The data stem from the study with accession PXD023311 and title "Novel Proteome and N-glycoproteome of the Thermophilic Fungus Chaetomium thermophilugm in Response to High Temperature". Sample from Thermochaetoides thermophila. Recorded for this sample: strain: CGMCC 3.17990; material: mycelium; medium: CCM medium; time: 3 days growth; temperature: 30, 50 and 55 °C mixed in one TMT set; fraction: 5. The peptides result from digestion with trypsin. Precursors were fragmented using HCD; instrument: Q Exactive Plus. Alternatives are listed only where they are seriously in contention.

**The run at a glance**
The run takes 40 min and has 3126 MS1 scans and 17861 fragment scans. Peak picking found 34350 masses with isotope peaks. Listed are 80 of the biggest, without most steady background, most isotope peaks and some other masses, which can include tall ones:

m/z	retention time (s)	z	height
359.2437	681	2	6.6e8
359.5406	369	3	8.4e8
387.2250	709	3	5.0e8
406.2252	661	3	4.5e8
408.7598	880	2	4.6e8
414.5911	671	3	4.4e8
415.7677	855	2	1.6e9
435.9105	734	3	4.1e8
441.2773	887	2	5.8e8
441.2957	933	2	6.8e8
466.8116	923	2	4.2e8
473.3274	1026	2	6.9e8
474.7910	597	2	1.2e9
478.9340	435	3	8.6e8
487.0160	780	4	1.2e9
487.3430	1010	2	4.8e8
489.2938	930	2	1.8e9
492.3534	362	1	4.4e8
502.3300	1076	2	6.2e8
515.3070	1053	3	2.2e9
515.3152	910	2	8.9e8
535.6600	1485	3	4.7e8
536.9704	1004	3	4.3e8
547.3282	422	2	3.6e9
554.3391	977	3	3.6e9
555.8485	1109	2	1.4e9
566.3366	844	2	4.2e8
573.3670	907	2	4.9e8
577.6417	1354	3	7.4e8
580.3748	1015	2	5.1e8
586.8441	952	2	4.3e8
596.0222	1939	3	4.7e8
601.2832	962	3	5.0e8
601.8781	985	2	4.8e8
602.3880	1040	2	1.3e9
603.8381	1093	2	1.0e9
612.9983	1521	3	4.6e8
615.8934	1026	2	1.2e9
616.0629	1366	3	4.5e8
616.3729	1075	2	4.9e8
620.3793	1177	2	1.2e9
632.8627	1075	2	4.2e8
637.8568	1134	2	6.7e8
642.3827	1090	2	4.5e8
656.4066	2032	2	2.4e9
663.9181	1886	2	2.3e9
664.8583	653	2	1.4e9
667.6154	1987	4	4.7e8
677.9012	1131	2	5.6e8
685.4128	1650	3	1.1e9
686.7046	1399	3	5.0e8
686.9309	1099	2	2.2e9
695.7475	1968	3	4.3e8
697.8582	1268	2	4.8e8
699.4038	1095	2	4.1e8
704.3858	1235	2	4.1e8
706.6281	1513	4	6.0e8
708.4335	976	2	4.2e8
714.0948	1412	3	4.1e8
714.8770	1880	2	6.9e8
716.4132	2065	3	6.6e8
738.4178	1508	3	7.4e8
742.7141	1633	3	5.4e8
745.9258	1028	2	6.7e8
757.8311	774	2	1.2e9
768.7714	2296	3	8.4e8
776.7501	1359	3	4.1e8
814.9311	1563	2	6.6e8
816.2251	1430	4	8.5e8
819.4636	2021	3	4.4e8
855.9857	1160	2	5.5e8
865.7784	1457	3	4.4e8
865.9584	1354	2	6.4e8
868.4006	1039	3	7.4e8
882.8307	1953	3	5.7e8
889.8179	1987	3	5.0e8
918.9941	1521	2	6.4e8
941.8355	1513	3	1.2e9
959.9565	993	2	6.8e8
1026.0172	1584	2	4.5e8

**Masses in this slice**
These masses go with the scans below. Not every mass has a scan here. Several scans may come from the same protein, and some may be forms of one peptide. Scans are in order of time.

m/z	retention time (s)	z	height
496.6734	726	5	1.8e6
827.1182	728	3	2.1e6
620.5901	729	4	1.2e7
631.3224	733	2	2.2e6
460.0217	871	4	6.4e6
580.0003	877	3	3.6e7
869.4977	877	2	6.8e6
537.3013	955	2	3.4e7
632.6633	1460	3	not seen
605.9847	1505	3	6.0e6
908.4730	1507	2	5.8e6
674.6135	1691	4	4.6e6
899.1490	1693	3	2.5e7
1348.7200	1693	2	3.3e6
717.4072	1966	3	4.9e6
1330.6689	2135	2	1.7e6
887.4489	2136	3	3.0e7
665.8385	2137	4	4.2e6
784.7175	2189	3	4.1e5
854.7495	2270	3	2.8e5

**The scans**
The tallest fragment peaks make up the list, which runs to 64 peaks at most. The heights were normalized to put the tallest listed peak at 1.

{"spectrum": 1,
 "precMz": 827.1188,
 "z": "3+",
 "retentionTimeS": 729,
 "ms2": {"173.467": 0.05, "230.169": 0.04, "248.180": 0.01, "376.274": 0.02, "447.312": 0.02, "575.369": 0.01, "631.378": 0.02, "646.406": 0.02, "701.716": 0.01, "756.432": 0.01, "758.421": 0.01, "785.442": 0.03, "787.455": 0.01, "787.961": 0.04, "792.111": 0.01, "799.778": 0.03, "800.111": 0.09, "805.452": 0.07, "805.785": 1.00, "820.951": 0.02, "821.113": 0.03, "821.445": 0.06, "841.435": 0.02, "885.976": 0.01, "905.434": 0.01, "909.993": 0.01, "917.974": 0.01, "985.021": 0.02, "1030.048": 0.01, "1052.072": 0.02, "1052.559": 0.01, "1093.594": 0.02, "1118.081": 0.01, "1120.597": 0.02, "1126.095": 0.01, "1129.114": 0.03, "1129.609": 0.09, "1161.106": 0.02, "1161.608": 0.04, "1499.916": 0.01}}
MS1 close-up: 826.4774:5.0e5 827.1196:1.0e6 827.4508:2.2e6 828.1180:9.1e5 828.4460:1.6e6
Candidate peptides: {"[TMT6plex]-M[Oxidation]AGREDLAEK[TMT6plex]EEAQAK[TMT6plex]": "90%"}
From: Altered inheritance of mitochondria protein 41 (AIM41, G0S860, Chaetomium thermophilum)
Explained peaks:
* 805.785 = prec-CH4SO³⁺
* 821.445 = prec-NH3³⁺
* 787.961 = y10²⁺
* 230.169 = tag ion
* 821.113 = prec-H2O³⁺
* 646.406 = y4
* 376.274 = y1
* 841.435 = b6-CH4SO
* 631.378 = y7²⁺
* 1052.072 = y15²⁺
* 447.312 = y2
* 701.716 = y15³⁺
* 905.434 = b6
* 575.369 = y3
* 758.421 = y5-NH3
* 909.993 = y12²⁺

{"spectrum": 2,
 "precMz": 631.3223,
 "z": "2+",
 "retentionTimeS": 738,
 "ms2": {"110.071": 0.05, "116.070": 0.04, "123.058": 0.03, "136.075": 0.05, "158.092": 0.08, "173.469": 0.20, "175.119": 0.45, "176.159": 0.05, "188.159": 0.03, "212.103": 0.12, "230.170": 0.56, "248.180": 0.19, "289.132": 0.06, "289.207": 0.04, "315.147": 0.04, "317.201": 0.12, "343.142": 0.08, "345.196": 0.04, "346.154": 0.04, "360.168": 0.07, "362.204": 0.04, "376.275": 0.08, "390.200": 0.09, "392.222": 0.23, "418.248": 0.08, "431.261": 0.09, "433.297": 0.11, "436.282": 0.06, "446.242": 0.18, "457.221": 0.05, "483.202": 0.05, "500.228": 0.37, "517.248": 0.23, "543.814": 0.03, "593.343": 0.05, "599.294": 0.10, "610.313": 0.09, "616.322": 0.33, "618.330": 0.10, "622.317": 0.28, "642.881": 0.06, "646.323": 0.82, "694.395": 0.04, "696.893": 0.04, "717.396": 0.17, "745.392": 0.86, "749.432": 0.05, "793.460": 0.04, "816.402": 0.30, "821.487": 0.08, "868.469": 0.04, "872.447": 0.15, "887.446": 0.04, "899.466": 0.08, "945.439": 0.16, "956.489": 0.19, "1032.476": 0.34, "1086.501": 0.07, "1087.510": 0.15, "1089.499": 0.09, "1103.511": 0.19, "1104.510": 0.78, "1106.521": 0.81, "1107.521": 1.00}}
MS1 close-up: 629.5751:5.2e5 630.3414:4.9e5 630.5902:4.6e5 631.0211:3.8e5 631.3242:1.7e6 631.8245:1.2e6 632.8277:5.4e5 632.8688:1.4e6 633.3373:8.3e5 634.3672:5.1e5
Candidate peptides: {"[TMT6plex]-SEAEVPGGMR": "99%"}
From: Putative oxysterol binding protein (CTHT_0051110, G0SDA8, Chaetomium thermophilum)
Explained peaks:
* 745.392 = b5
* 646.323 = b4
* 230.170 = tag ion
* 175.119 = y1
* 500.228 = y5-NH3
* 616.322 = y6
* 816.402 = y8
* 622.317 = prec-H2O²⁺
* 517.248 = y5
* 956.489 = b8
* 446.242 = b2
* 717.396 = a5
* 945.439 = y9
* 317.201 = b1
* 212.103 = internal PGG
* 618.330 = a4
* 599.294 = y6-NH3
* 343.142 = internal PGGM
* 418.248 = a2
* 158.092 = y1-NH3
* 899.466 = b7
* 289.132 = y2-NH3
* 346.154 = y3-NH3
* 289.207 = a1

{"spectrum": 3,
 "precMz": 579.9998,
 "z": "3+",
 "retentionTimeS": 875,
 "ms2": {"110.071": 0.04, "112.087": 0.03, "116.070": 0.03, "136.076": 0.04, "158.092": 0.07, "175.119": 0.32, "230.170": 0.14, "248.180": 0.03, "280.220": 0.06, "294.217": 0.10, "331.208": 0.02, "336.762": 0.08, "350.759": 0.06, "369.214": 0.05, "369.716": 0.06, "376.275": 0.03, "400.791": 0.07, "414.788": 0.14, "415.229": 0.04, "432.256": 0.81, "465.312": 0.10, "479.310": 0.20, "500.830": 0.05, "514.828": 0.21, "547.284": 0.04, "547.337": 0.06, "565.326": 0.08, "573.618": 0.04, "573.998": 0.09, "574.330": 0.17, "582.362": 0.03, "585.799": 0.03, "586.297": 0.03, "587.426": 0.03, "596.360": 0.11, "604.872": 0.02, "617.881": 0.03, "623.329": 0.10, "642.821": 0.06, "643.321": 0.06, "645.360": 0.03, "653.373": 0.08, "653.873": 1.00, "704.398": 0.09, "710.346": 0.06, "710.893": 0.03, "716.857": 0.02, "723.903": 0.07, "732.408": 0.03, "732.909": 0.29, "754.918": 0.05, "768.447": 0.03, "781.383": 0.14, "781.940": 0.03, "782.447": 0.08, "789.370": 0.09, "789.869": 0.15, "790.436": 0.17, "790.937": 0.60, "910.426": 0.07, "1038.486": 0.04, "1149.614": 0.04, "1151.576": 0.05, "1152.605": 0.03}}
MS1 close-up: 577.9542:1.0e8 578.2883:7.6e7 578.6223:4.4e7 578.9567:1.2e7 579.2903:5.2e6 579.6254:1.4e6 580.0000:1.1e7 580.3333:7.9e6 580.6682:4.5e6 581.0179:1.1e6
Candidate peptides: {"[TMT6plex]-K[TMT6plex]LQEAYDTGVR": "99%"}
From: Putative oxysterol binding protein (CTHT_0051110, G0SDA8, Chaetomium thermophilum)
Explained peaks:
* 653.873 = b7²⁺
* 432.256 = y4
* 175.119 = y1
* 732.909 = b9²⁺
* 514.828 = b5²⁺
* 479.310 = b4²⁺
* 574.330 = prec-NH3³⁺
* 781.383 = y7
* 414.788 = b3²⁺
* 230.170 = tag ion
* 596.360 = b6²⁺
* 294.217 = b1²⁺
* 573.998 = prec-H2O³⁺
* 704.398 = b8²⁺
* 782.447 = b10²⁺
* 723.903 = b9-H2O²⁺
* 158.092 = y1-NH3
* 910.426 = y8
* 710.346 = y6
* 350.759 = b2²⁺
* 1151.576 = y10
* 136.076 = immonium Y
* 1038.486 = y9
* 415.229 = y4-NH3
* 547.284 = y5
* 645.360 = b7-NH3²⁺
* 587.426 = b1
* 112.087 = immonium R-NH3
* 331.208 = y3

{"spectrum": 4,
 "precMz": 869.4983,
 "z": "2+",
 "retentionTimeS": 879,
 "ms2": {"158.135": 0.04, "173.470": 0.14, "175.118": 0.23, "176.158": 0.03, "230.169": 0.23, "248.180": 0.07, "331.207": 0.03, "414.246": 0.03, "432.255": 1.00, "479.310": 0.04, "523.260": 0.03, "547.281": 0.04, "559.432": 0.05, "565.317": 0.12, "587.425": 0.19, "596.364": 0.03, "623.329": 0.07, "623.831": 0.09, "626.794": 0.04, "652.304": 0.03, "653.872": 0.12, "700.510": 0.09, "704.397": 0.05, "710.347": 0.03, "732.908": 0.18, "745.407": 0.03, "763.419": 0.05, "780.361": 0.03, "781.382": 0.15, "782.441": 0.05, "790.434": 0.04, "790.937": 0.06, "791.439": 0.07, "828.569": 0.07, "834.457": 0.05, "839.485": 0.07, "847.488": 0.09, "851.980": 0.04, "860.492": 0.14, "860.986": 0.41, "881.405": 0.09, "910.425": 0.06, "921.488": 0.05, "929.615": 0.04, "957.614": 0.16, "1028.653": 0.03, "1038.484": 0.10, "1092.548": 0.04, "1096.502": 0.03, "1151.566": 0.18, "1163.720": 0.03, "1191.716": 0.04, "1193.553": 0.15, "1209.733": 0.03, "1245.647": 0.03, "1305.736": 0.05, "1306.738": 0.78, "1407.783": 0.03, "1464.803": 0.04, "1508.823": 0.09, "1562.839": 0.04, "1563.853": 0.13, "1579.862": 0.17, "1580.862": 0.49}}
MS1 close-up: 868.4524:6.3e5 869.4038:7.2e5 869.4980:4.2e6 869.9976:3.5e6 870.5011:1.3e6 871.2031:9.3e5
Same neutral mass as scan 3, in a different charge state and at about the same time. Recurring here: scan 3's y3, y4, y5, y6, y7, y8, y9 and y10.
Candidate peptides: {"[TMT6plex]-K[TMT6plex]LQEAYDTGVR": "99%"}
From: Putative oxysterol binding protein (CTHT_0051110, G0SDA8, Chaetomium thermophilum)
Explained peaks:
* 432.255 = y4
* 1306.738 = b7
* 860.986 = prec-NH3²⁺
* 230.169 = tag ion
* 175.118 = y1
* 587.425 = b1
* 732.908 = b9²⁺
* 1151.566 = y10
* 957.614 = b4
* 781.382 = y7
* 860.492 = prec-H2O²⁺
* 653.872 = b7²⁺
* 1038.484 = y9
* 700.510 = b2
* 828.569 = b3
* 910.425 = y8
* 704.397 = b8²⁺
* 782.441 = b10²⁺
* 559.432 = a1
* 1464.803 = b9
* 929.615 = a4
* 1191.716 = b6
* 547.281 = y5
* 1028.653 = b5
* 331.207 = y3
* 1407.783 = b8
* 710.347 = y6
* 596.364 = b6²⁺
* 414.246 = y4-H2O
* 1163.720 = a6

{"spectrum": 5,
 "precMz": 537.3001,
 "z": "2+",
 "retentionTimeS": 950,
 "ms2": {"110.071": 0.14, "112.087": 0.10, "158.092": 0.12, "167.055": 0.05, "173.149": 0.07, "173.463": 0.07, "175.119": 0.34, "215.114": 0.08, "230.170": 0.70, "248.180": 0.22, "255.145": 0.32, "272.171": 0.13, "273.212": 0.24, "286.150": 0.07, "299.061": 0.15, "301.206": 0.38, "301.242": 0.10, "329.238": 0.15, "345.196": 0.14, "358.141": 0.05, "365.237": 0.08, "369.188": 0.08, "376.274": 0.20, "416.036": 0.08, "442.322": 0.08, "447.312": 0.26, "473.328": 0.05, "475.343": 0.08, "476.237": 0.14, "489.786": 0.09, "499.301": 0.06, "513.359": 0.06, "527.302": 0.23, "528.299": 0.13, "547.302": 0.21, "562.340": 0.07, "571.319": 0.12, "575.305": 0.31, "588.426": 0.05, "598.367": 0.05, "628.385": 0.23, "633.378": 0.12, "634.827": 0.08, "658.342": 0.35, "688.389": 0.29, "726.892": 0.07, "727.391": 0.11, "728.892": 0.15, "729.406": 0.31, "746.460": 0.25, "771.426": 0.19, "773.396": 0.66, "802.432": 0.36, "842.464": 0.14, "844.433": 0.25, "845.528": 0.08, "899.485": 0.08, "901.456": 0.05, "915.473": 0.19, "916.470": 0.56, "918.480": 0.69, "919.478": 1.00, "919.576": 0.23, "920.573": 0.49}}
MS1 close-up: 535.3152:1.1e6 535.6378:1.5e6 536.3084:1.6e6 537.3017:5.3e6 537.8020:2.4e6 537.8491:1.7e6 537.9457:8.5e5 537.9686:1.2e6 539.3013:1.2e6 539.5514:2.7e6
Candidate peptides: {"[TMT6plex]-APEMLAGR": "90%"}
From: Putative bifunctional purine biosynthesis protein (CTHT_0057880, G0SCN7, Chaetomium thermophilum)
Explained peaks:
* 230.170 = tag ion
* 773.396 = y7
* 301.206 = b1
* 658.342 = b4
* 175.119 = y1
* 273.212 = a1
* 527.302 = b3
* 547.302 = y5
* 771.426 = b5
* 842.464 = b6
* 528.299 = prec-H2O²⁺
* 158.092 = y1-NH3
* 112.087 = immonium R-NH3
* 899.485 = b7
* 215.114 = y2-NH3
* 286.150 = y3-NH3
* 358.141 = internal PEM

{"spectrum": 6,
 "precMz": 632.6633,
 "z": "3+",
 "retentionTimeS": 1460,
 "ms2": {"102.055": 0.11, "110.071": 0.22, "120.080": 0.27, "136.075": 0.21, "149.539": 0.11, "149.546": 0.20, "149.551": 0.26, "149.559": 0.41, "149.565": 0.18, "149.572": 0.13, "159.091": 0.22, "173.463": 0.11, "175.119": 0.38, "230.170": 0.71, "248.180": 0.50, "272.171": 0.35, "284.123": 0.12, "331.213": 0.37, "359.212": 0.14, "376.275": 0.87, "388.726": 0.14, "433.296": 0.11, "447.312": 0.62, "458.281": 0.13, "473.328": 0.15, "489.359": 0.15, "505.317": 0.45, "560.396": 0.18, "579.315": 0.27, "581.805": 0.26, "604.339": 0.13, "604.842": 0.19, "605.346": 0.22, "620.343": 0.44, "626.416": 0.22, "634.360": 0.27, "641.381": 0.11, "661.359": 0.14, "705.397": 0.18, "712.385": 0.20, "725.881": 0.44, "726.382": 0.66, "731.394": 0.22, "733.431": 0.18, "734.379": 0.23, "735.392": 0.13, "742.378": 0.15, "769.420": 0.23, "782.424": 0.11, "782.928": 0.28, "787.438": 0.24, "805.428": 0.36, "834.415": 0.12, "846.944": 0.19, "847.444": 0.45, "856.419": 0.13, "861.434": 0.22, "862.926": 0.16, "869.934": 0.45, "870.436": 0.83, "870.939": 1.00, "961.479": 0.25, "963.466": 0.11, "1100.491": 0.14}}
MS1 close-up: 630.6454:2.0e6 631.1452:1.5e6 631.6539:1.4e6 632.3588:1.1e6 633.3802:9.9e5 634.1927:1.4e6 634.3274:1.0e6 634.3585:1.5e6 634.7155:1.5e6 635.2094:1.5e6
Candidate peptides: {"[TMT6plex]-EVFEAWEDK[TMT6plex]ER": "90%"}
From: Vacuolar protein sorting-associated protein 8 central domain-containing protein (CTHT_0055030, G0SBW5, Chaetomium thermophilum)
Explained peaks:
* 230.170 = tag ion
* 175.119 = y1
* 331.213 = y3²⁺
* 805.428 = b5
* 120.080 = immonium F
* 581.805 = y7²⁺
* 605.346 = b3
* 159.091 = immonium W
* 861.434 = b10²⁺
* 359.212 = b1
* 388.726 = y4²⁺
* 458.281 = b2
* 102.055 = immonium E

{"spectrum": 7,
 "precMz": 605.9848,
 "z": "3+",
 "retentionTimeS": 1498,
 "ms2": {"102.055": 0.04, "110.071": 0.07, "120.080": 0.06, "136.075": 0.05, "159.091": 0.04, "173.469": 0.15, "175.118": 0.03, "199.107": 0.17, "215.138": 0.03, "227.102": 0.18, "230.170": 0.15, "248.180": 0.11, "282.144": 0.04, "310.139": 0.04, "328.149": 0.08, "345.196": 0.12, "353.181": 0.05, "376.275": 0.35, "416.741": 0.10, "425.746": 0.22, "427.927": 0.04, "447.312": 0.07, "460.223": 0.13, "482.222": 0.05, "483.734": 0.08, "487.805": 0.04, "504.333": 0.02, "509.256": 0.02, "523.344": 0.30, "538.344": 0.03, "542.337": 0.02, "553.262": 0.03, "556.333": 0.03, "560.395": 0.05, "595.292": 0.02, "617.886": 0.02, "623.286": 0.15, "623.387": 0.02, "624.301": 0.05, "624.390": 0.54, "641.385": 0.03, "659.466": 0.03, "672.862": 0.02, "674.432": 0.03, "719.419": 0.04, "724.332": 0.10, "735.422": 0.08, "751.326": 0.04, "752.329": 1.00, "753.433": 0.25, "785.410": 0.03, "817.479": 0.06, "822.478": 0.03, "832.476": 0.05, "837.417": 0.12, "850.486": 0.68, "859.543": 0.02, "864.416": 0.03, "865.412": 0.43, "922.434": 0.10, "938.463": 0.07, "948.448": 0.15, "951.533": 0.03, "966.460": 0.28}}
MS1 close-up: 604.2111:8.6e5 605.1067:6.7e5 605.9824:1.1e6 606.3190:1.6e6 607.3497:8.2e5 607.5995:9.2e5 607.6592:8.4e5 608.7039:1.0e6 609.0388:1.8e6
Candidate peptides: {"[TMT6plex]-N[Deamidated]DYEITPETFK[TMT6plex]": "99%"}
From: Putative bifunctional purine biosynthesis protein (CTHT_0057880, G0SCN7, Chaetomium thermophilum)
Explained peaks:
* 752.329 = b4
* 850.486 = y5
* 624.390 = y3
* 865.412 = b5
* 376.275 = y1
* 523.344 = y2
* 966.460 = b6
* 753.433 = y4
* 425.746 = y5²⁺
* 227.102 = internal PE
* 199.107 = internal TP
* 623.286 = b3
* 230.170 = tag ion
* 948.448 = b6-H2O
* 460.223 = b2
* 345.196 = b1
* 837.417 = a5
* 724.332 = a4
* 416.741 = y5-H2O²⁺
* 328.149 = internal TPE
* 735.422 = y4-H2O
* 938.463 = a6
* 120.080 = immonium F
* 136.075 = immonium Y
* 832.476 = y5-H2O
* 310.139 = internal TPE-H2O
* 102.055 = immonium E
* 951.533 = y6
* 215.138 = internal IT
* 595.292 = a3

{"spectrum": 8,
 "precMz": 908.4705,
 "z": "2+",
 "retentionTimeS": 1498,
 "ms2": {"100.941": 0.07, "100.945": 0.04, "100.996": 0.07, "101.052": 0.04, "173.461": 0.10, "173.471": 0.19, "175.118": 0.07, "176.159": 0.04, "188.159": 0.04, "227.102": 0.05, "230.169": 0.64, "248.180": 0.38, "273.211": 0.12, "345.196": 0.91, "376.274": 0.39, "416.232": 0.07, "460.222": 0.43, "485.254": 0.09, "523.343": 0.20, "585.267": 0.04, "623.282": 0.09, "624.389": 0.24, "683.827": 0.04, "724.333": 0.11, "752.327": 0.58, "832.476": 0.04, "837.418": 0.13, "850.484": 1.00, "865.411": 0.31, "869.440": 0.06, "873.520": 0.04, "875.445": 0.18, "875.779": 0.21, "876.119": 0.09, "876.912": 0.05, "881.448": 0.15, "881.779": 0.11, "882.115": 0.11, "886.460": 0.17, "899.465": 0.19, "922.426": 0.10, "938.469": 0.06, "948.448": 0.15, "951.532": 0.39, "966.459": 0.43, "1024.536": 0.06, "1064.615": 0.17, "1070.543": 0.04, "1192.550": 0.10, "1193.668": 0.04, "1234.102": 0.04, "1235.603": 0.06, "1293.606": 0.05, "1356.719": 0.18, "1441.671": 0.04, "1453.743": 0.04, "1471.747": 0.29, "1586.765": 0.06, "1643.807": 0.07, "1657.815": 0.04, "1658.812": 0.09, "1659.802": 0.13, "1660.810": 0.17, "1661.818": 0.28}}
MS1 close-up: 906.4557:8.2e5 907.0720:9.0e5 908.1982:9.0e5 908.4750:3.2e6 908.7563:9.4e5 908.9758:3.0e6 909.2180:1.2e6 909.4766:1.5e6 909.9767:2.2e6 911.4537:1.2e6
Same neutral mass as scan 7, at another charge and at about the same time. Recurring here: scan 7's b4, b5, b6, y1, y2, y3, y5 and y6.
Candidate peptides: {"[TMT6plex]-N[Deamidated]DYEITPETFK[TMT6plex]": "99%"}
From: Putative bifunctional purine biosynthesis protein (CTHT_0057880, G0SCN7, Chaetomium thermophilum)
Explained peaks:
* 850.484 = y5
* 345.196 = b1
* 230.169 = tag ion
* 752.327 = b4
* 460.222 = b2
* 966.459 = b6
* 376.274 = y1
* 951.532 = y6
* 865.411 = b5
* 1471.747 = y10
* 624.389 = y3
* 523.343 = y2
* 899.465 = prec-H2O²⁺
* 1356.719 = y9
* 1064.615 = y7
* 948.448 = b6-H2O
* 837.418 = a5
* 724.333 = a4
* 1192.550 = b8
* 623.282 = b3
* 938.469 = a6
* 1293.606 = b9
* 227.102 = internal PE
* 832.476 = y5-H2O
* 1453.743 = y10-H2O
* 1193.668 = y8

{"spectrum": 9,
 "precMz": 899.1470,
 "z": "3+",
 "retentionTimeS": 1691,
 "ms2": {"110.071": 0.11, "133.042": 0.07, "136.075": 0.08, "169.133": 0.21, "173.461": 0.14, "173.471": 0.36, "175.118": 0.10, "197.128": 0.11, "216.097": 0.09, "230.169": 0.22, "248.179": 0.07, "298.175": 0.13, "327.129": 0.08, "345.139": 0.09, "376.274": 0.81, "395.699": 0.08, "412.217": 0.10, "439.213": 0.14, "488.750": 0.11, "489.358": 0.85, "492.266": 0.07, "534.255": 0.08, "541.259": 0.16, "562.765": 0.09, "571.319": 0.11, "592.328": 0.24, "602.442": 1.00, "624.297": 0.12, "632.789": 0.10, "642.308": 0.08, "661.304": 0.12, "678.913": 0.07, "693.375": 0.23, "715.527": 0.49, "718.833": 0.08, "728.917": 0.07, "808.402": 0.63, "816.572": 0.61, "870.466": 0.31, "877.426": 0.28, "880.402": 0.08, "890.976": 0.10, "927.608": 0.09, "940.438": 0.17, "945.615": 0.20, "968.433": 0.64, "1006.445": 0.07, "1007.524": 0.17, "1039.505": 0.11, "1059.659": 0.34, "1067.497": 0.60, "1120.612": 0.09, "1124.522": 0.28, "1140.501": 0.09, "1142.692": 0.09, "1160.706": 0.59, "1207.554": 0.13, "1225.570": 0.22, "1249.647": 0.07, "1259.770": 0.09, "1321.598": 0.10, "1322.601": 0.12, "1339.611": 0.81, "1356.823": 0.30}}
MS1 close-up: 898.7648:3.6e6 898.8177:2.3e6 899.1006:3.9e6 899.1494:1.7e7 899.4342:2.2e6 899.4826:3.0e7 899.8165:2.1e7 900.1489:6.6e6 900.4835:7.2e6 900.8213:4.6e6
Candidate peptides: {"[TMT6plex]-GGTFTDC[Carbamidomethyl]VGTNPVTNETIILK[TMT6plex]": "99%"}
From: Putative oxysterol binding protein (CTHT_0051110, G0SDA8, Chaetomium thermophilum)
Explained peaks:
* 602.442 = y3
* 489.358 = y2
* 376.274 = y1
* 1339.611 = b11
* 968.433 = b7
* 808.402 = b6
* 816.572 = y5
* 1067.497 = b8
* 1160.706 = y8
* 715.527 = y4
* 1059.659 = y7
* 1356.823 = y10
* 1124.522 = b9
* 592.328 = b4
* 693.375 = b5
* 1225.570 = b10
* 230.169 = tag ion
* 169.133 = internal PV-CO
* 945.615 = y6
* 940.438 = a7
* 541.259 = internal PVTNE
* 298.175 = internal PVT
* 1207.554 = b10-H2O
* 1322.601 = b11-H2O 13C
* 197.128 = internal PV
* 1039.505 = a8
* 412.217 = internal TNPV
* 1321.598 = b11-H2O
* 216.097 = internal TN
* 927.608 = y6-H2O
* 345.139 = internal TNE
* 1142.692 = y8-H2O
* 1259.770 = y9
* 327.129 = internal TNE-H2O
* 642.308 = internal PVTNET
* 133.042 = immonium C(cam)
* 678.913 = y10²⁺
Further peaks fit a co-eluting peptide: [TMT6plex]-FDVC[Carbamidomethyl]ETETAYELHGELPGLER/3 at m/z 898.77, with y1 175.118, b2 492.266, y5 571.319, y8 870.466, b5 880.402, y9 1007.524, y10 1120.612, y11 1249.647

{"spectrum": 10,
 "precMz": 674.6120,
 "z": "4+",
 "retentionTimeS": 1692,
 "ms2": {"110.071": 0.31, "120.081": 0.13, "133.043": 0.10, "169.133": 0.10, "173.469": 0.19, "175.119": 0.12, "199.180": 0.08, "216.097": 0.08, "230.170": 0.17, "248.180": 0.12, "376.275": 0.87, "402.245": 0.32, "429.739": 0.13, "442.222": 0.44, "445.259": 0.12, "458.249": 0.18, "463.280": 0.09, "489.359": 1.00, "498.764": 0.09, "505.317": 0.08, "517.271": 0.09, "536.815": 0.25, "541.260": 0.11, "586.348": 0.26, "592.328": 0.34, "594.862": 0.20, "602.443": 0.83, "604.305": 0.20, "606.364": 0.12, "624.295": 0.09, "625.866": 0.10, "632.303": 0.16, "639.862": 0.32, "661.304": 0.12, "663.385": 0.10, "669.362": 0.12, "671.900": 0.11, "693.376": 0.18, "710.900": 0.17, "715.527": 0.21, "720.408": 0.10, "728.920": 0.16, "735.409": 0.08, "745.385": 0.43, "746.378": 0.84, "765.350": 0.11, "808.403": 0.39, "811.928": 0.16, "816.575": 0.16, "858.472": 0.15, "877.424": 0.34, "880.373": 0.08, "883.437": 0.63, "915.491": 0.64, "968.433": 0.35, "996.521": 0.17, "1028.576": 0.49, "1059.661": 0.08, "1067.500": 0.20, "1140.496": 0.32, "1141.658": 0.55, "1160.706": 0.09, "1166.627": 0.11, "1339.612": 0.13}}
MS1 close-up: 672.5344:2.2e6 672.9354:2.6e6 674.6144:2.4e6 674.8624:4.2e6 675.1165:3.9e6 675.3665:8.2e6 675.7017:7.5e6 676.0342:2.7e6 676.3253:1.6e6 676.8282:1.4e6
Same neutral mass as scan 9, at another charge and at about the same time. Recurring here: scan 9's b11, y1, y2, y3, y4, y5, y7 and y8.
Candidate peptides: {"[TMT6plex]-GGTFTDC[Carbamidomethyl]VGTNPVTNETIILK[TMT6plex]": "99%"}
From: Putative oxysterol binding protein (CTHT_0051110, G0SDA8, Chaetomium thermophilum)
Explained peaks:
* 489.359 = y2
* 376.275 = y1
* 602.443 = y3
* 808.403 = b6
* 968.433 = b7
* 592.328 = b4
* 715.527 = y4
* 1067.500 = b8
* 693.376 = b5
* 230.170 = tag ion
* 816.575 = y5
* 1339.612 = b11
* 120.081 = immonium F
* 445.259 = b3
* 541.260 = internal PVTNE
* 133.043 = immonium C(cam)
* 1160.706 = y8
* 1059.661 = y7

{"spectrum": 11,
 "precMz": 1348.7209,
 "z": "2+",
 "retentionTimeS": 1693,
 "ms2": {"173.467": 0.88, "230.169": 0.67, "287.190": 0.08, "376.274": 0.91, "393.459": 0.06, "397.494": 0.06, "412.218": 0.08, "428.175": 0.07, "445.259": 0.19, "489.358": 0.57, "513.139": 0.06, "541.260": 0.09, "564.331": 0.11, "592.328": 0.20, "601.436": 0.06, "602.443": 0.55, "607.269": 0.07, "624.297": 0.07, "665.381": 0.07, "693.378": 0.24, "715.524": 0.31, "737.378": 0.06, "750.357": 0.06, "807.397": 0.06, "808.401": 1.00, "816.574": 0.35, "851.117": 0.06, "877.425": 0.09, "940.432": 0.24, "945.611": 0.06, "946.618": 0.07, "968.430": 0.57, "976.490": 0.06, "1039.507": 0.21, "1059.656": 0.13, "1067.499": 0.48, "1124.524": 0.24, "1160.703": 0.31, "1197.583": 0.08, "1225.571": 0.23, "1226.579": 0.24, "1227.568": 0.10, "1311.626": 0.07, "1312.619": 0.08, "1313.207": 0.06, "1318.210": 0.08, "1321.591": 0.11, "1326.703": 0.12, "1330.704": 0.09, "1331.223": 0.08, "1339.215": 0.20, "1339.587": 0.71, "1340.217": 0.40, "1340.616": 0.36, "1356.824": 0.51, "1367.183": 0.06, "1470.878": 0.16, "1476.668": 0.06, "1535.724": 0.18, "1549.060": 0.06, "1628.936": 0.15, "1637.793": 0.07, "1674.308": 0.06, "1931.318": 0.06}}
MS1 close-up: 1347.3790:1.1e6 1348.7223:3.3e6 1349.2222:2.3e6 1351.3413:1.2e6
Candidate peptides: {"[TMT6plex]-GGTFTDC[Carbamidomethyl]VGTNPVTNETIILK[TMT6plex] via the M+1 peak": "99%"}
From: Putative oxysterol binding protein (CTHT_0051110, G0SDA8, Chaetomium thermophilum)
Explained peaks:
* 808.401 = b6
* 376.274 = y1
* 230.169 = tag ion
* 489.358 = y2
* 968.430 = b7
* 602.443 = y3
* 1356.824 = y10
* 1067.499 = b8
* 816.574 = y5
* 1160.703 = y8
* 715.524 = y4
* 693.378 = b5
* 1226.579 = b10 13C
* 1124.524 = b9
* 940.432 = a7
* 1225.571 = b10
* 1039.507 = a8
* 592.328 = b4
* 1339.215 = prec-H2O²⁺
* 445.259 = b3
* 1535.724 = b13
* 1470.878 = y11
* 1628.936 = y13
* 1059.656 = y7
* 564.331 = a4
* 1321.591 = b11-H2O
* 541.260 = internal PVTNE
* 287.190 = b1
* 412.218 = internal TNPV
* 946.618 = y6 13C
* 665.381 = a5
* 945.611 = y6

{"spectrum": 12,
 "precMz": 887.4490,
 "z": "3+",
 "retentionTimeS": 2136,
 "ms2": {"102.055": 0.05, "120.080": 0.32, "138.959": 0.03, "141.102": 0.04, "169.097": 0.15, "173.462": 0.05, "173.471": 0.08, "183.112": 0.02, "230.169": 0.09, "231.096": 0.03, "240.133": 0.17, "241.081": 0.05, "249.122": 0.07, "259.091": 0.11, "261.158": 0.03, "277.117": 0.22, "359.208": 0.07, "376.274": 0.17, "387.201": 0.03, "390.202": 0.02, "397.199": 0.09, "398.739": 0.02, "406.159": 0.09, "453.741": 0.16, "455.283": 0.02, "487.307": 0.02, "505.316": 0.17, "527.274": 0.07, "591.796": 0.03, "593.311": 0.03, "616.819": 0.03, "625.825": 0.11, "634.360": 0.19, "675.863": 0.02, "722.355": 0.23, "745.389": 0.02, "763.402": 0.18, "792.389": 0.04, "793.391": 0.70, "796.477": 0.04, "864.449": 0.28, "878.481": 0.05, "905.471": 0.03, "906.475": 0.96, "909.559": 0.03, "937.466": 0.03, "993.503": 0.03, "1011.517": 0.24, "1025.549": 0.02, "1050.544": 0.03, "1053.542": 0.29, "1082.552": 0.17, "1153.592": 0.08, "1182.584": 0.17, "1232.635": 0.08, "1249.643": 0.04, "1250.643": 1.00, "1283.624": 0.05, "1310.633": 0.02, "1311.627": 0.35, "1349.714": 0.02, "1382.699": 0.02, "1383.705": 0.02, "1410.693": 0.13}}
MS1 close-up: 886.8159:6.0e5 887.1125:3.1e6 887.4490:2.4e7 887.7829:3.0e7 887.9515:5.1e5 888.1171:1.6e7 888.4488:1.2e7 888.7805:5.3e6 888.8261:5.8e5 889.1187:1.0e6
Candidate peptides: {"[TMT6plex]-ESFEALFEEVPAAFTEEEK[TMT6plex]": "99%"}
From: Putative bifunctional purine biosynthesis protein (CTHT_0057880, G0SCN7, Chaetomium thermophilum)
Explained peaks:
* 1250.643 = y9
* 906.475 = b6
* 793.391 = b5
* 1311.627 = b9
* 120.080 = immonium F
* 1053.542 = b7
* 864.449 = y5
* 1011.517 = y6
* 722.355 = b4
* 277.117 = internal FE
* 634.360 = y3
* 763.402 = y4
* 240.133 = internal PAA
* 1082.552 = y7
* 505.316 = y2
* 376.274 = y1
* 1182.584 = b8
* 169.097 = internal PA
* 1410.693 = b10
* 625.825 = y9²⁺
* 259.091 = internal EE
* 406.159 = internal FEE
* 230.169 = tag ion
* 1153.592 = y8
* 1232.635 = y9-H2O
* 249.122 = internal FT
* 359.208 = b1
* 241.081 = internal EE-H2O
* 878.481 = a6
* 1283.624 = a9
* 102.055 = immonium E
* 141.102 = internal PA-CO
* 593.311 = b3
* 387.201 = internal PAAF
* 616.819 = y9-H2O²⁺
* 993.503 = y6-H2O
* 231.096 = internal TE
* 261.158 = internal LF
* 745.389 = y4-H2O
* 1383.705 = a10 13C
* 1382.699 = a10
* 1349.714 = y10
* 1025.549 = a7
* 487.307 = y2-H2O
* 390.202 = internal LFE

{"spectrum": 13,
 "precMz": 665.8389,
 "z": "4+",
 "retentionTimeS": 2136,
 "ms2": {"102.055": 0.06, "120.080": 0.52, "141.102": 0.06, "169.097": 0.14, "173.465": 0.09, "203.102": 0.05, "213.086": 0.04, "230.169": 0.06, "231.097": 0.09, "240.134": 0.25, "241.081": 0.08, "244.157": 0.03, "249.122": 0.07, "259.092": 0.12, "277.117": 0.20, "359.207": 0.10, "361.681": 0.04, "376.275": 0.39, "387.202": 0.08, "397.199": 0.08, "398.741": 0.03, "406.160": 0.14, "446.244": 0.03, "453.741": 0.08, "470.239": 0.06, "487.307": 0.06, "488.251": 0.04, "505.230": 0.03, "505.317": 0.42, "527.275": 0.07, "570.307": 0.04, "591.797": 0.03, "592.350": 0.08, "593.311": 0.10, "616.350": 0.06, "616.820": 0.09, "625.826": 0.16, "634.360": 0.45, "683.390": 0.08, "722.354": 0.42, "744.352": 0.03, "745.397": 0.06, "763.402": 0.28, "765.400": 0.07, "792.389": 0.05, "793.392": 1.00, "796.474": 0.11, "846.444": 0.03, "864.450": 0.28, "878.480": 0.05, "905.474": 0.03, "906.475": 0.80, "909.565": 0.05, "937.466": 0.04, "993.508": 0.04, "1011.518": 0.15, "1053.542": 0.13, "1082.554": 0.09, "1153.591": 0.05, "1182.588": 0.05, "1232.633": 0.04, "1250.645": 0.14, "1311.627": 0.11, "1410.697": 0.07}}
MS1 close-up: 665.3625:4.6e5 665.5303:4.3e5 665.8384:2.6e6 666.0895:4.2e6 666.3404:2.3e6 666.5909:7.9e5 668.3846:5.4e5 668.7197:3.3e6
Same neutral mass as scan 12, in a different charge state and at about the same time. Shared peaks include that scan's y3, y4, y5, y6, y7, y8, y9 and y9²⁺.
Candidate peptides: {"[TMT6plex]-ESFEALFEEVPAAFTEEEK[TMT6plex]": "99%"}
From: Putative bifunctional purine biosynthesis protein (CTHT_0057880, G0SCN7, Chaetomium thermophilum)
Explained peaks:
* 793.392 = b5
* 906.475 = b6
* 120.080 = immonium F
* 634.360 = y3
* 722.354 = b4
* 505.317 = y2
* 376.275 = y1
* 864.450 = y5
* 763.402 = y4
* 240.134 = internal PAA
* 277.117 = internal FE
* 625.826 = y9²⁺
* 1011.518 = y6
* 169.097 = internal PA
* 406.160 = internal FEE
* 1250.645 = y9
* 1053.542 = b7
* 259.092 = internal EE
* 1311.627 = b9
* 593.311 = b3
* 1082.554 = y7
* 616.820 = y9-H2O²⁺
* 231.097 = internal TE
* 387.202 = internal PAAF
* 241.081 = internal EE-H2O
* 249.122 = internal FT
* 765.400 = a5
* 1410.697 = b10
* 102.055 = immonium E
* 230.169 = tag ion
* 141.102 = internal PA-CO
* 616.350 = y3-H2O
* 745.397 = y4-H2O
* 487.307 = y2-H2O
* 878.480 = a6
* 203.102 = internal TE-CO
* 1153.591 = y8
* 1182.588 = b8
* 993.508 = y6-H2O
* 488.251 = internal PAAFT
* 1232.633 = y9-H2O
* 213.086 = internal TE-H2O
* 446.244 = b2
* 244.157 = y2-H2O²⁺
* 846.444 = y5-H2O
* 505.230 = internal FEEV

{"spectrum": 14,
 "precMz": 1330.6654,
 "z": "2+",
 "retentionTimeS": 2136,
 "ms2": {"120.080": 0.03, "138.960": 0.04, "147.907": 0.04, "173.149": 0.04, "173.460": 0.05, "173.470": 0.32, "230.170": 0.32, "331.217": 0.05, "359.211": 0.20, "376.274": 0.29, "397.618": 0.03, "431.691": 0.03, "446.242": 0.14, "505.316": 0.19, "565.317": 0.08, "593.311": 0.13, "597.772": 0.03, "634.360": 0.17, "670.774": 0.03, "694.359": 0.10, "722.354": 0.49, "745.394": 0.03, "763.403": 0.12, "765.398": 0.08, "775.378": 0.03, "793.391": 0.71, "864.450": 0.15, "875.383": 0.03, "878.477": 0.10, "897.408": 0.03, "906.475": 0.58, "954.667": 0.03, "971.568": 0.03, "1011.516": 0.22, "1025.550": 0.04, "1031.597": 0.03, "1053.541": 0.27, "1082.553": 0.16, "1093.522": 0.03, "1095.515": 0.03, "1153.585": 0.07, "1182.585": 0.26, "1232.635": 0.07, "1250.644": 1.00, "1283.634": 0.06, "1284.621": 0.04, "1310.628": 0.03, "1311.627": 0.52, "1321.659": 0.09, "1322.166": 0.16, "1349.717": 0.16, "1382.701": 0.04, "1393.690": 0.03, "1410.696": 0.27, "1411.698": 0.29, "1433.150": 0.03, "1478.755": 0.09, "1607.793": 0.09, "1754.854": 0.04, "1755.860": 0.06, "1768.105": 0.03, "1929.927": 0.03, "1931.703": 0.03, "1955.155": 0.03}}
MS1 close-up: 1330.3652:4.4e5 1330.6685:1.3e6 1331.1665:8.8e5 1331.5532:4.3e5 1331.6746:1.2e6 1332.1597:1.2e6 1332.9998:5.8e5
The same neutral mass as scan 12, at another charge and at about the same time. Recurring here: that scan's y3, y4, y5, y6, y7, y8, y9 and y10.
Candidate peptides: {"[TMT6plex]-ESFEALFEEVPAAFTEEEK[TMT6plex]": "99%"}
From: Putative bifunctional purine biosynthesis protein (CTHT_0057880, G0SCN7, Chaetomium thermophilum)
Explained peaks:
* 1250.644 = y9
* 793.391 = b5
* 906.475 = b6
* 1311.627 = b9
* 722.354 = b4
* 230.170 = tag ion
* 376.274 = y1
* 1411.698 = b10 13C
* 1053.541 = b7
* 1410.696 = b10
* 1182.585 = b8
* 1011.516 = y6
* 359.211 = b1
* 505.316 = y2
* 634.360 = y3
* 1322.166 = prec-NH3²⁺
* 1082.553 = y7
* 1349.717 = y10
* 864.450 = y5
* 446.242 = b2
* 593.311 = b3
* 763.403 = y4
* 878.477 = a6
* 694.359 = a4
* 1607.793 = y12
* 1321.659 = prec-H2O²⁺
* 1478.755 = y11
* 765.398 = a5
* 565.317 = a3
* 1153.585 = y8
* 1232.635 = y9-H2O
* 1283.634 = a9
* 1755.860 = y13 13C
* 331.217 = a1
* 1382.701 = a10
* 1754.854 = y13
* 1025.550 = a7
* 775.378 = b5-H2O
* 120.080 = immonium F
* 745.394 = y4-H2O

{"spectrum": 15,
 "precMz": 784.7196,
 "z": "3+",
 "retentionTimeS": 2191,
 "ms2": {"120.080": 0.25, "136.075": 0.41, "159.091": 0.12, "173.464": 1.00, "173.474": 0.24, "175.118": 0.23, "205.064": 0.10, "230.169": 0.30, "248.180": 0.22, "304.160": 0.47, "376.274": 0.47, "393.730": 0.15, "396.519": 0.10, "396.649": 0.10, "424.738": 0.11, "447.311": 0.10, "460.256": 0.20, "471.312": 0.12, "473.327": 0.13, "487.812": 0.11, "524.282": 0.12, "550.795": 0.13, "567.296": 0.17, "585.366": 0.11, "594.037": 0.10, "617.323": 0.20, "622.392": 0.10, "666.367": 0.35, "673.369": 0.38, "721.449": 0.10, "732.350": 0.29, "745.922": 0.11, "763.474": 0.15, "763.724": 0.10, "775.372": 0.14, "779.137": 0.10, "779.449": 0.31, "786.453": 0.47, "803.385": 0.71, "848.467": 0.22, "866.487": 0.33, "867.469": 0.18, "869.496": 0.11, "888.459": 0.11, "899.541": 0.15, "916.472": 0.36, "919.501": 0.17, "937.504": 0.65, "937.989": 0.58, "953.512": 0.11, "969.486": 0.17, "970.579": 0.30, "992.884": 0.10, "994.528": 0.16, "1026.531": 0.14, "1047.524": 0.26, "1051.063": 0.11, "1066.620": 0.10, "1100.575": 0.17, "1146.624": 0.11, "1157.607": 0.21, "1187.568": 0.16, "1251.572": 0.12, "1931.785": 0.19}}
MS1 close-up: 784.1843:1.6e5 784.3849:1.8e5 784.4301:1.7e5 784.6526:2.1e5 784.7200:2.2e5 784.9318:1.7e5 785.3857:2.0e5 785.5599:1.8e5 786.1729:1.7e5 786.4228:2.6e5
Candidate peptides: {"[TMT6plex]-YSSVLSAYGM[Oxidation]MLADVVDER via the M+1 peak": "85%", "[TMT6plex]-YSSVLSAYGMM[Oxidation]LADVVDER via the M+1 peak": "15%"}
From: Putative oxysterol binding protein (CTHT_0051110, G0SDA8, Chaetomium thermophilum)
Explained peaks (best match):
* 803.385 = y7
* 937.504 = b7
* 304.160 = y2
* 136.075 = immonium Y
* 916.472 = y8
* 666.367 = b4
* 866.487 = b6
* 779.449 = b5
* 230.169 = tag ion
* 732.350 = y6
* 1047.524 = y9
* 175.118 = y1
* 848.467 = b6-H2O
* 1157.607 = b9
* 617.323 = y5
* 919.501 = b7-H2O
* 567.296 = b3
* 1100.575 = b8
* 1187.568 = y11-CH4SO
* 1251.572 = y11

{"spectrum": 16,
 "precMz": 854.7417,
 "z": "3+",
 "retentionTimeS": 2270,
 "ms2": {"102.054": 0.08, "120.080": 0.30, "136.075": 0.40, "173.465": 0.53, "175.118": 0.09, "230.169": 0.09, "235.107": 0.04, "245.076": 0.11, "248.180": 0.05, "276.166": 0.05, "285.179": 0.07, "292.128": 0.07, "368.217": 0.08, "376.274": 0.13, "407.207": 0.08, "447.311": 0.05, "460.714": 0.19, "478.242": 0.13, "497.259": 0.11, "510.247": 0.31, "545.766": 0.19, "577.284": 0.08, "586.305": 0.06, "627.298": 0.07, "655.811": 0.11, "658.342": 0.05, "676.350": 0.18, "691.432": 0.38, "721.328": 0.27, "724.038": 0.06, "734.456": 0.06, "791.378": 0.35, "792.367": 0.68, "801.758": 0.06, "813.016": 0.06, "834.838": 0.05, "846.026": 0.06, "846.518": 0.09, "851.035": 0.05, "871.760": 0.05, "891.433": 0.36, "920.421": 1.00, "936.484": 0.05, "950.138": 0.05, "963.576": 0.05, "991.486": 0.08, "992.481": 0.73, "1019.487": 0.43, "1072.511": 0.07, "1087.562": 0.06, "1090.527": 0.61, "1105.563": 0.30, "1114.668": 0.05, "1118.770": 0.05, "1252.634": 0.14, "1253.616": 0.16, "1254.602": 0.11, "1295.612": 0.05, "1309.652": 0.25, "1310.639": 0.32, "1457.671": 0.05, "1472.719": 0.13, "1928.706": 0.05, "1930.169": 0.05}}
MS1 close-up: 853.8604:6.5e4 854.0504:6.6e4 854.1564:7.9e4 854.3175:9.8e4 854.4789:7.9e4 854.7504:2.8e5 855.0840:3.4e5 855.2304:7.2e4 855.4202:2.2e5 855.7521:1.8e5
Candidate peptides: {"[TMT6plex]-EMSVDEVAYGFLTVANEAMTR": "90%"}
From: Putative oxysterol binding protein (CTHT_0051110, G0SDA8, Chaetomium thermophilum)
Explained peaks:
* 920.421 = b6
* 992.481 = y9
* 792.367 = y7
* 1090.527 = b8
* 1019.487 = b7
* 136.075 = immonium Y
* 891.433 = y8
* 791.378 = b5
* 120.080 = immonium F
* 1105.563 = y10
* 721.328 = y6
* 1309.652 = y12
* 676.350 = b4
* 1252.634 = y11
* 478.242 = y4
* 1472.719 = y13
* 245.076 = internal DE
* 175.118 = y1
* 230.169 = tag ion
* 102.054 = immonium E
* 407.207 = y3
* 577.284 = b3
* 1072.511 = b8-H2O
* 292.128 = internal AYG
* 1087.562 = y10-H2O
* 1457.671 = b11
* 658.342 = b4-H2O
* 276.166 = y2
* 235.107 = internal AY

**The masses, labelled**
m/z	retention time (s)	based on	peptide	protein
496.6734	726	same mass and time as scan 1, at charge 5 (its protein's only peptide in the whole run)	[TMT6plex]-M[Oxidation]AGREDLAEK[TMT6plex]EEAQAK[TMT6plex]	AIM41 (rests on one peptide)
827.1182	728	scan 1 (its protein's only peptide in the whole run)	[TMT6plex]-M[Oxidation]AGREDLAEK[TMT6plex]EEAQAK[TMT6plex]	AIM41 (rests on one peptide)
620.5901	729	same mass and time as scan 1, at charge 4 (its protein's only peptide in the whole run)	[TMT6plex]-M[Oxidation]AGREDLAEK[TMT6plex]EEAQAK[TMT6plex]	AIM41 (rests on one peptide)
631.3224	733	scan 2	[TMT6plex]-SEAEVPGGMR	Putative oxysterol binding protein (G0SDA8)
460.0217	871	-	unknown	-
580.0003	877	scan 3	[TMT6plex]-K[TMT6plex]LQEAYDTGVR	Putative oxysterol binding protein (G0SDA8)
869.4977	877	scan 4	[TMT6plex]-K[TMT6plex]LQEAYDTGVR	Putative oxysterol binding protein (G0SDA8)
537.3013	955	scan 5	[TMT6plex]-APEMLAGR	Putative bifunctional purine biosynthesis protein (G0SCN7)
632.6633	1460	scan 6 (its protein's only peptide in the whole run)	[TMT6plex]-EVFEAWEDK[TMT6plex]ER	Vacuolar protein sorting-associated protein 8 central domain-containing protein (G0SBW5) (rests on one peptide)
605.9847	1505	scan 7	[TMT6plex]-N[Deamidated]DYEITPETFK[TMT6plex]	Putative bifunctional purine biosynthesis protein (G0SCN7)
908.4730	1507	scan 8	[TMT6plex]-N[Deamidated]DYEITPETFK[TMT6plex]	Putative bifunctional purine biosynthesis protein (G0SCN7)
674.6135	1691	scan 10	[TMT6plex]-GGTFTDC[Carbamidomethyl]VGTNPVTNETIILK[TMT6plex]	Putative oxysterol binding protein (G0SDA8)
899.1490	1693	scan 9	[TMT6plex]-GGTFTDC[Carbamidomethyl]VGTNPVTNETIILK[TMT6plex]	Putative oxysterol binding protein (G0SDA8)
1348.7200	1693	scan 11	[TMT6plex]-GGTFTDC[Carbamidomethyl]VGTNPVTNETIILK[TMT6plex] via the M+1 peak	Putative oxysterol binding protein (G0SDA8)
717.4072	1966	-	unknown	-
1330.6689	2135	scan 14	[TMT6plex]-ESFEALFEEVPAAFTEEEK[TMT6plex]	Putative bifunctional purine biosynthesis protein (G0SCN7)
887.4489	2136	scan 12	[TMT6plex]-ESFEALFEEVPAAFTEEEK[TMT6plex]	Putative bifunctional purine biosynthesis protein (G0SCN7)
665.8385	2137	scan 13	[TMT6plex]-ESFEALFEEVPAAFTEEEK[TMT6plex]	Putative bifunctional purine biosynthesis protein (G0SCN7)
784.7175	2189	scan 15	[TMT6plex]-YSSVLSAYGM[Oxidation]MLADVVDER via the M+1 peak (site uncertain)	Putative oxysterol binding protein (G0SDA8)
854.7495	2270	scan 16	[TMT6plex]-EMSVDEVAYGFLTVANEAMTR	Putative oxysterol binding protein (G0SDA8)

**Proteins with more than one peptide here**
- Scans 2, 3, 4, 9, 10, 11, 15 and 16: 5 peptides of Putative oxysterol binding protein (CTHT_0051110, G0SDA8, Chaetomium thermophilum). These scans cover residues 760-769, 1052-1072, 1231-1241, 1507-1527 and 1573-1591 of its 2394 residues.
- Scans 5, 7, 8, 12, 13 and 14: 3 peptides of Putative bifunctional purine biosynthesis protein (CTHT_0057880, G0SCN7, Chaetomium thermophilum). These scans cover residues 57-64, 390-400 and 507-525 of its 593 residues.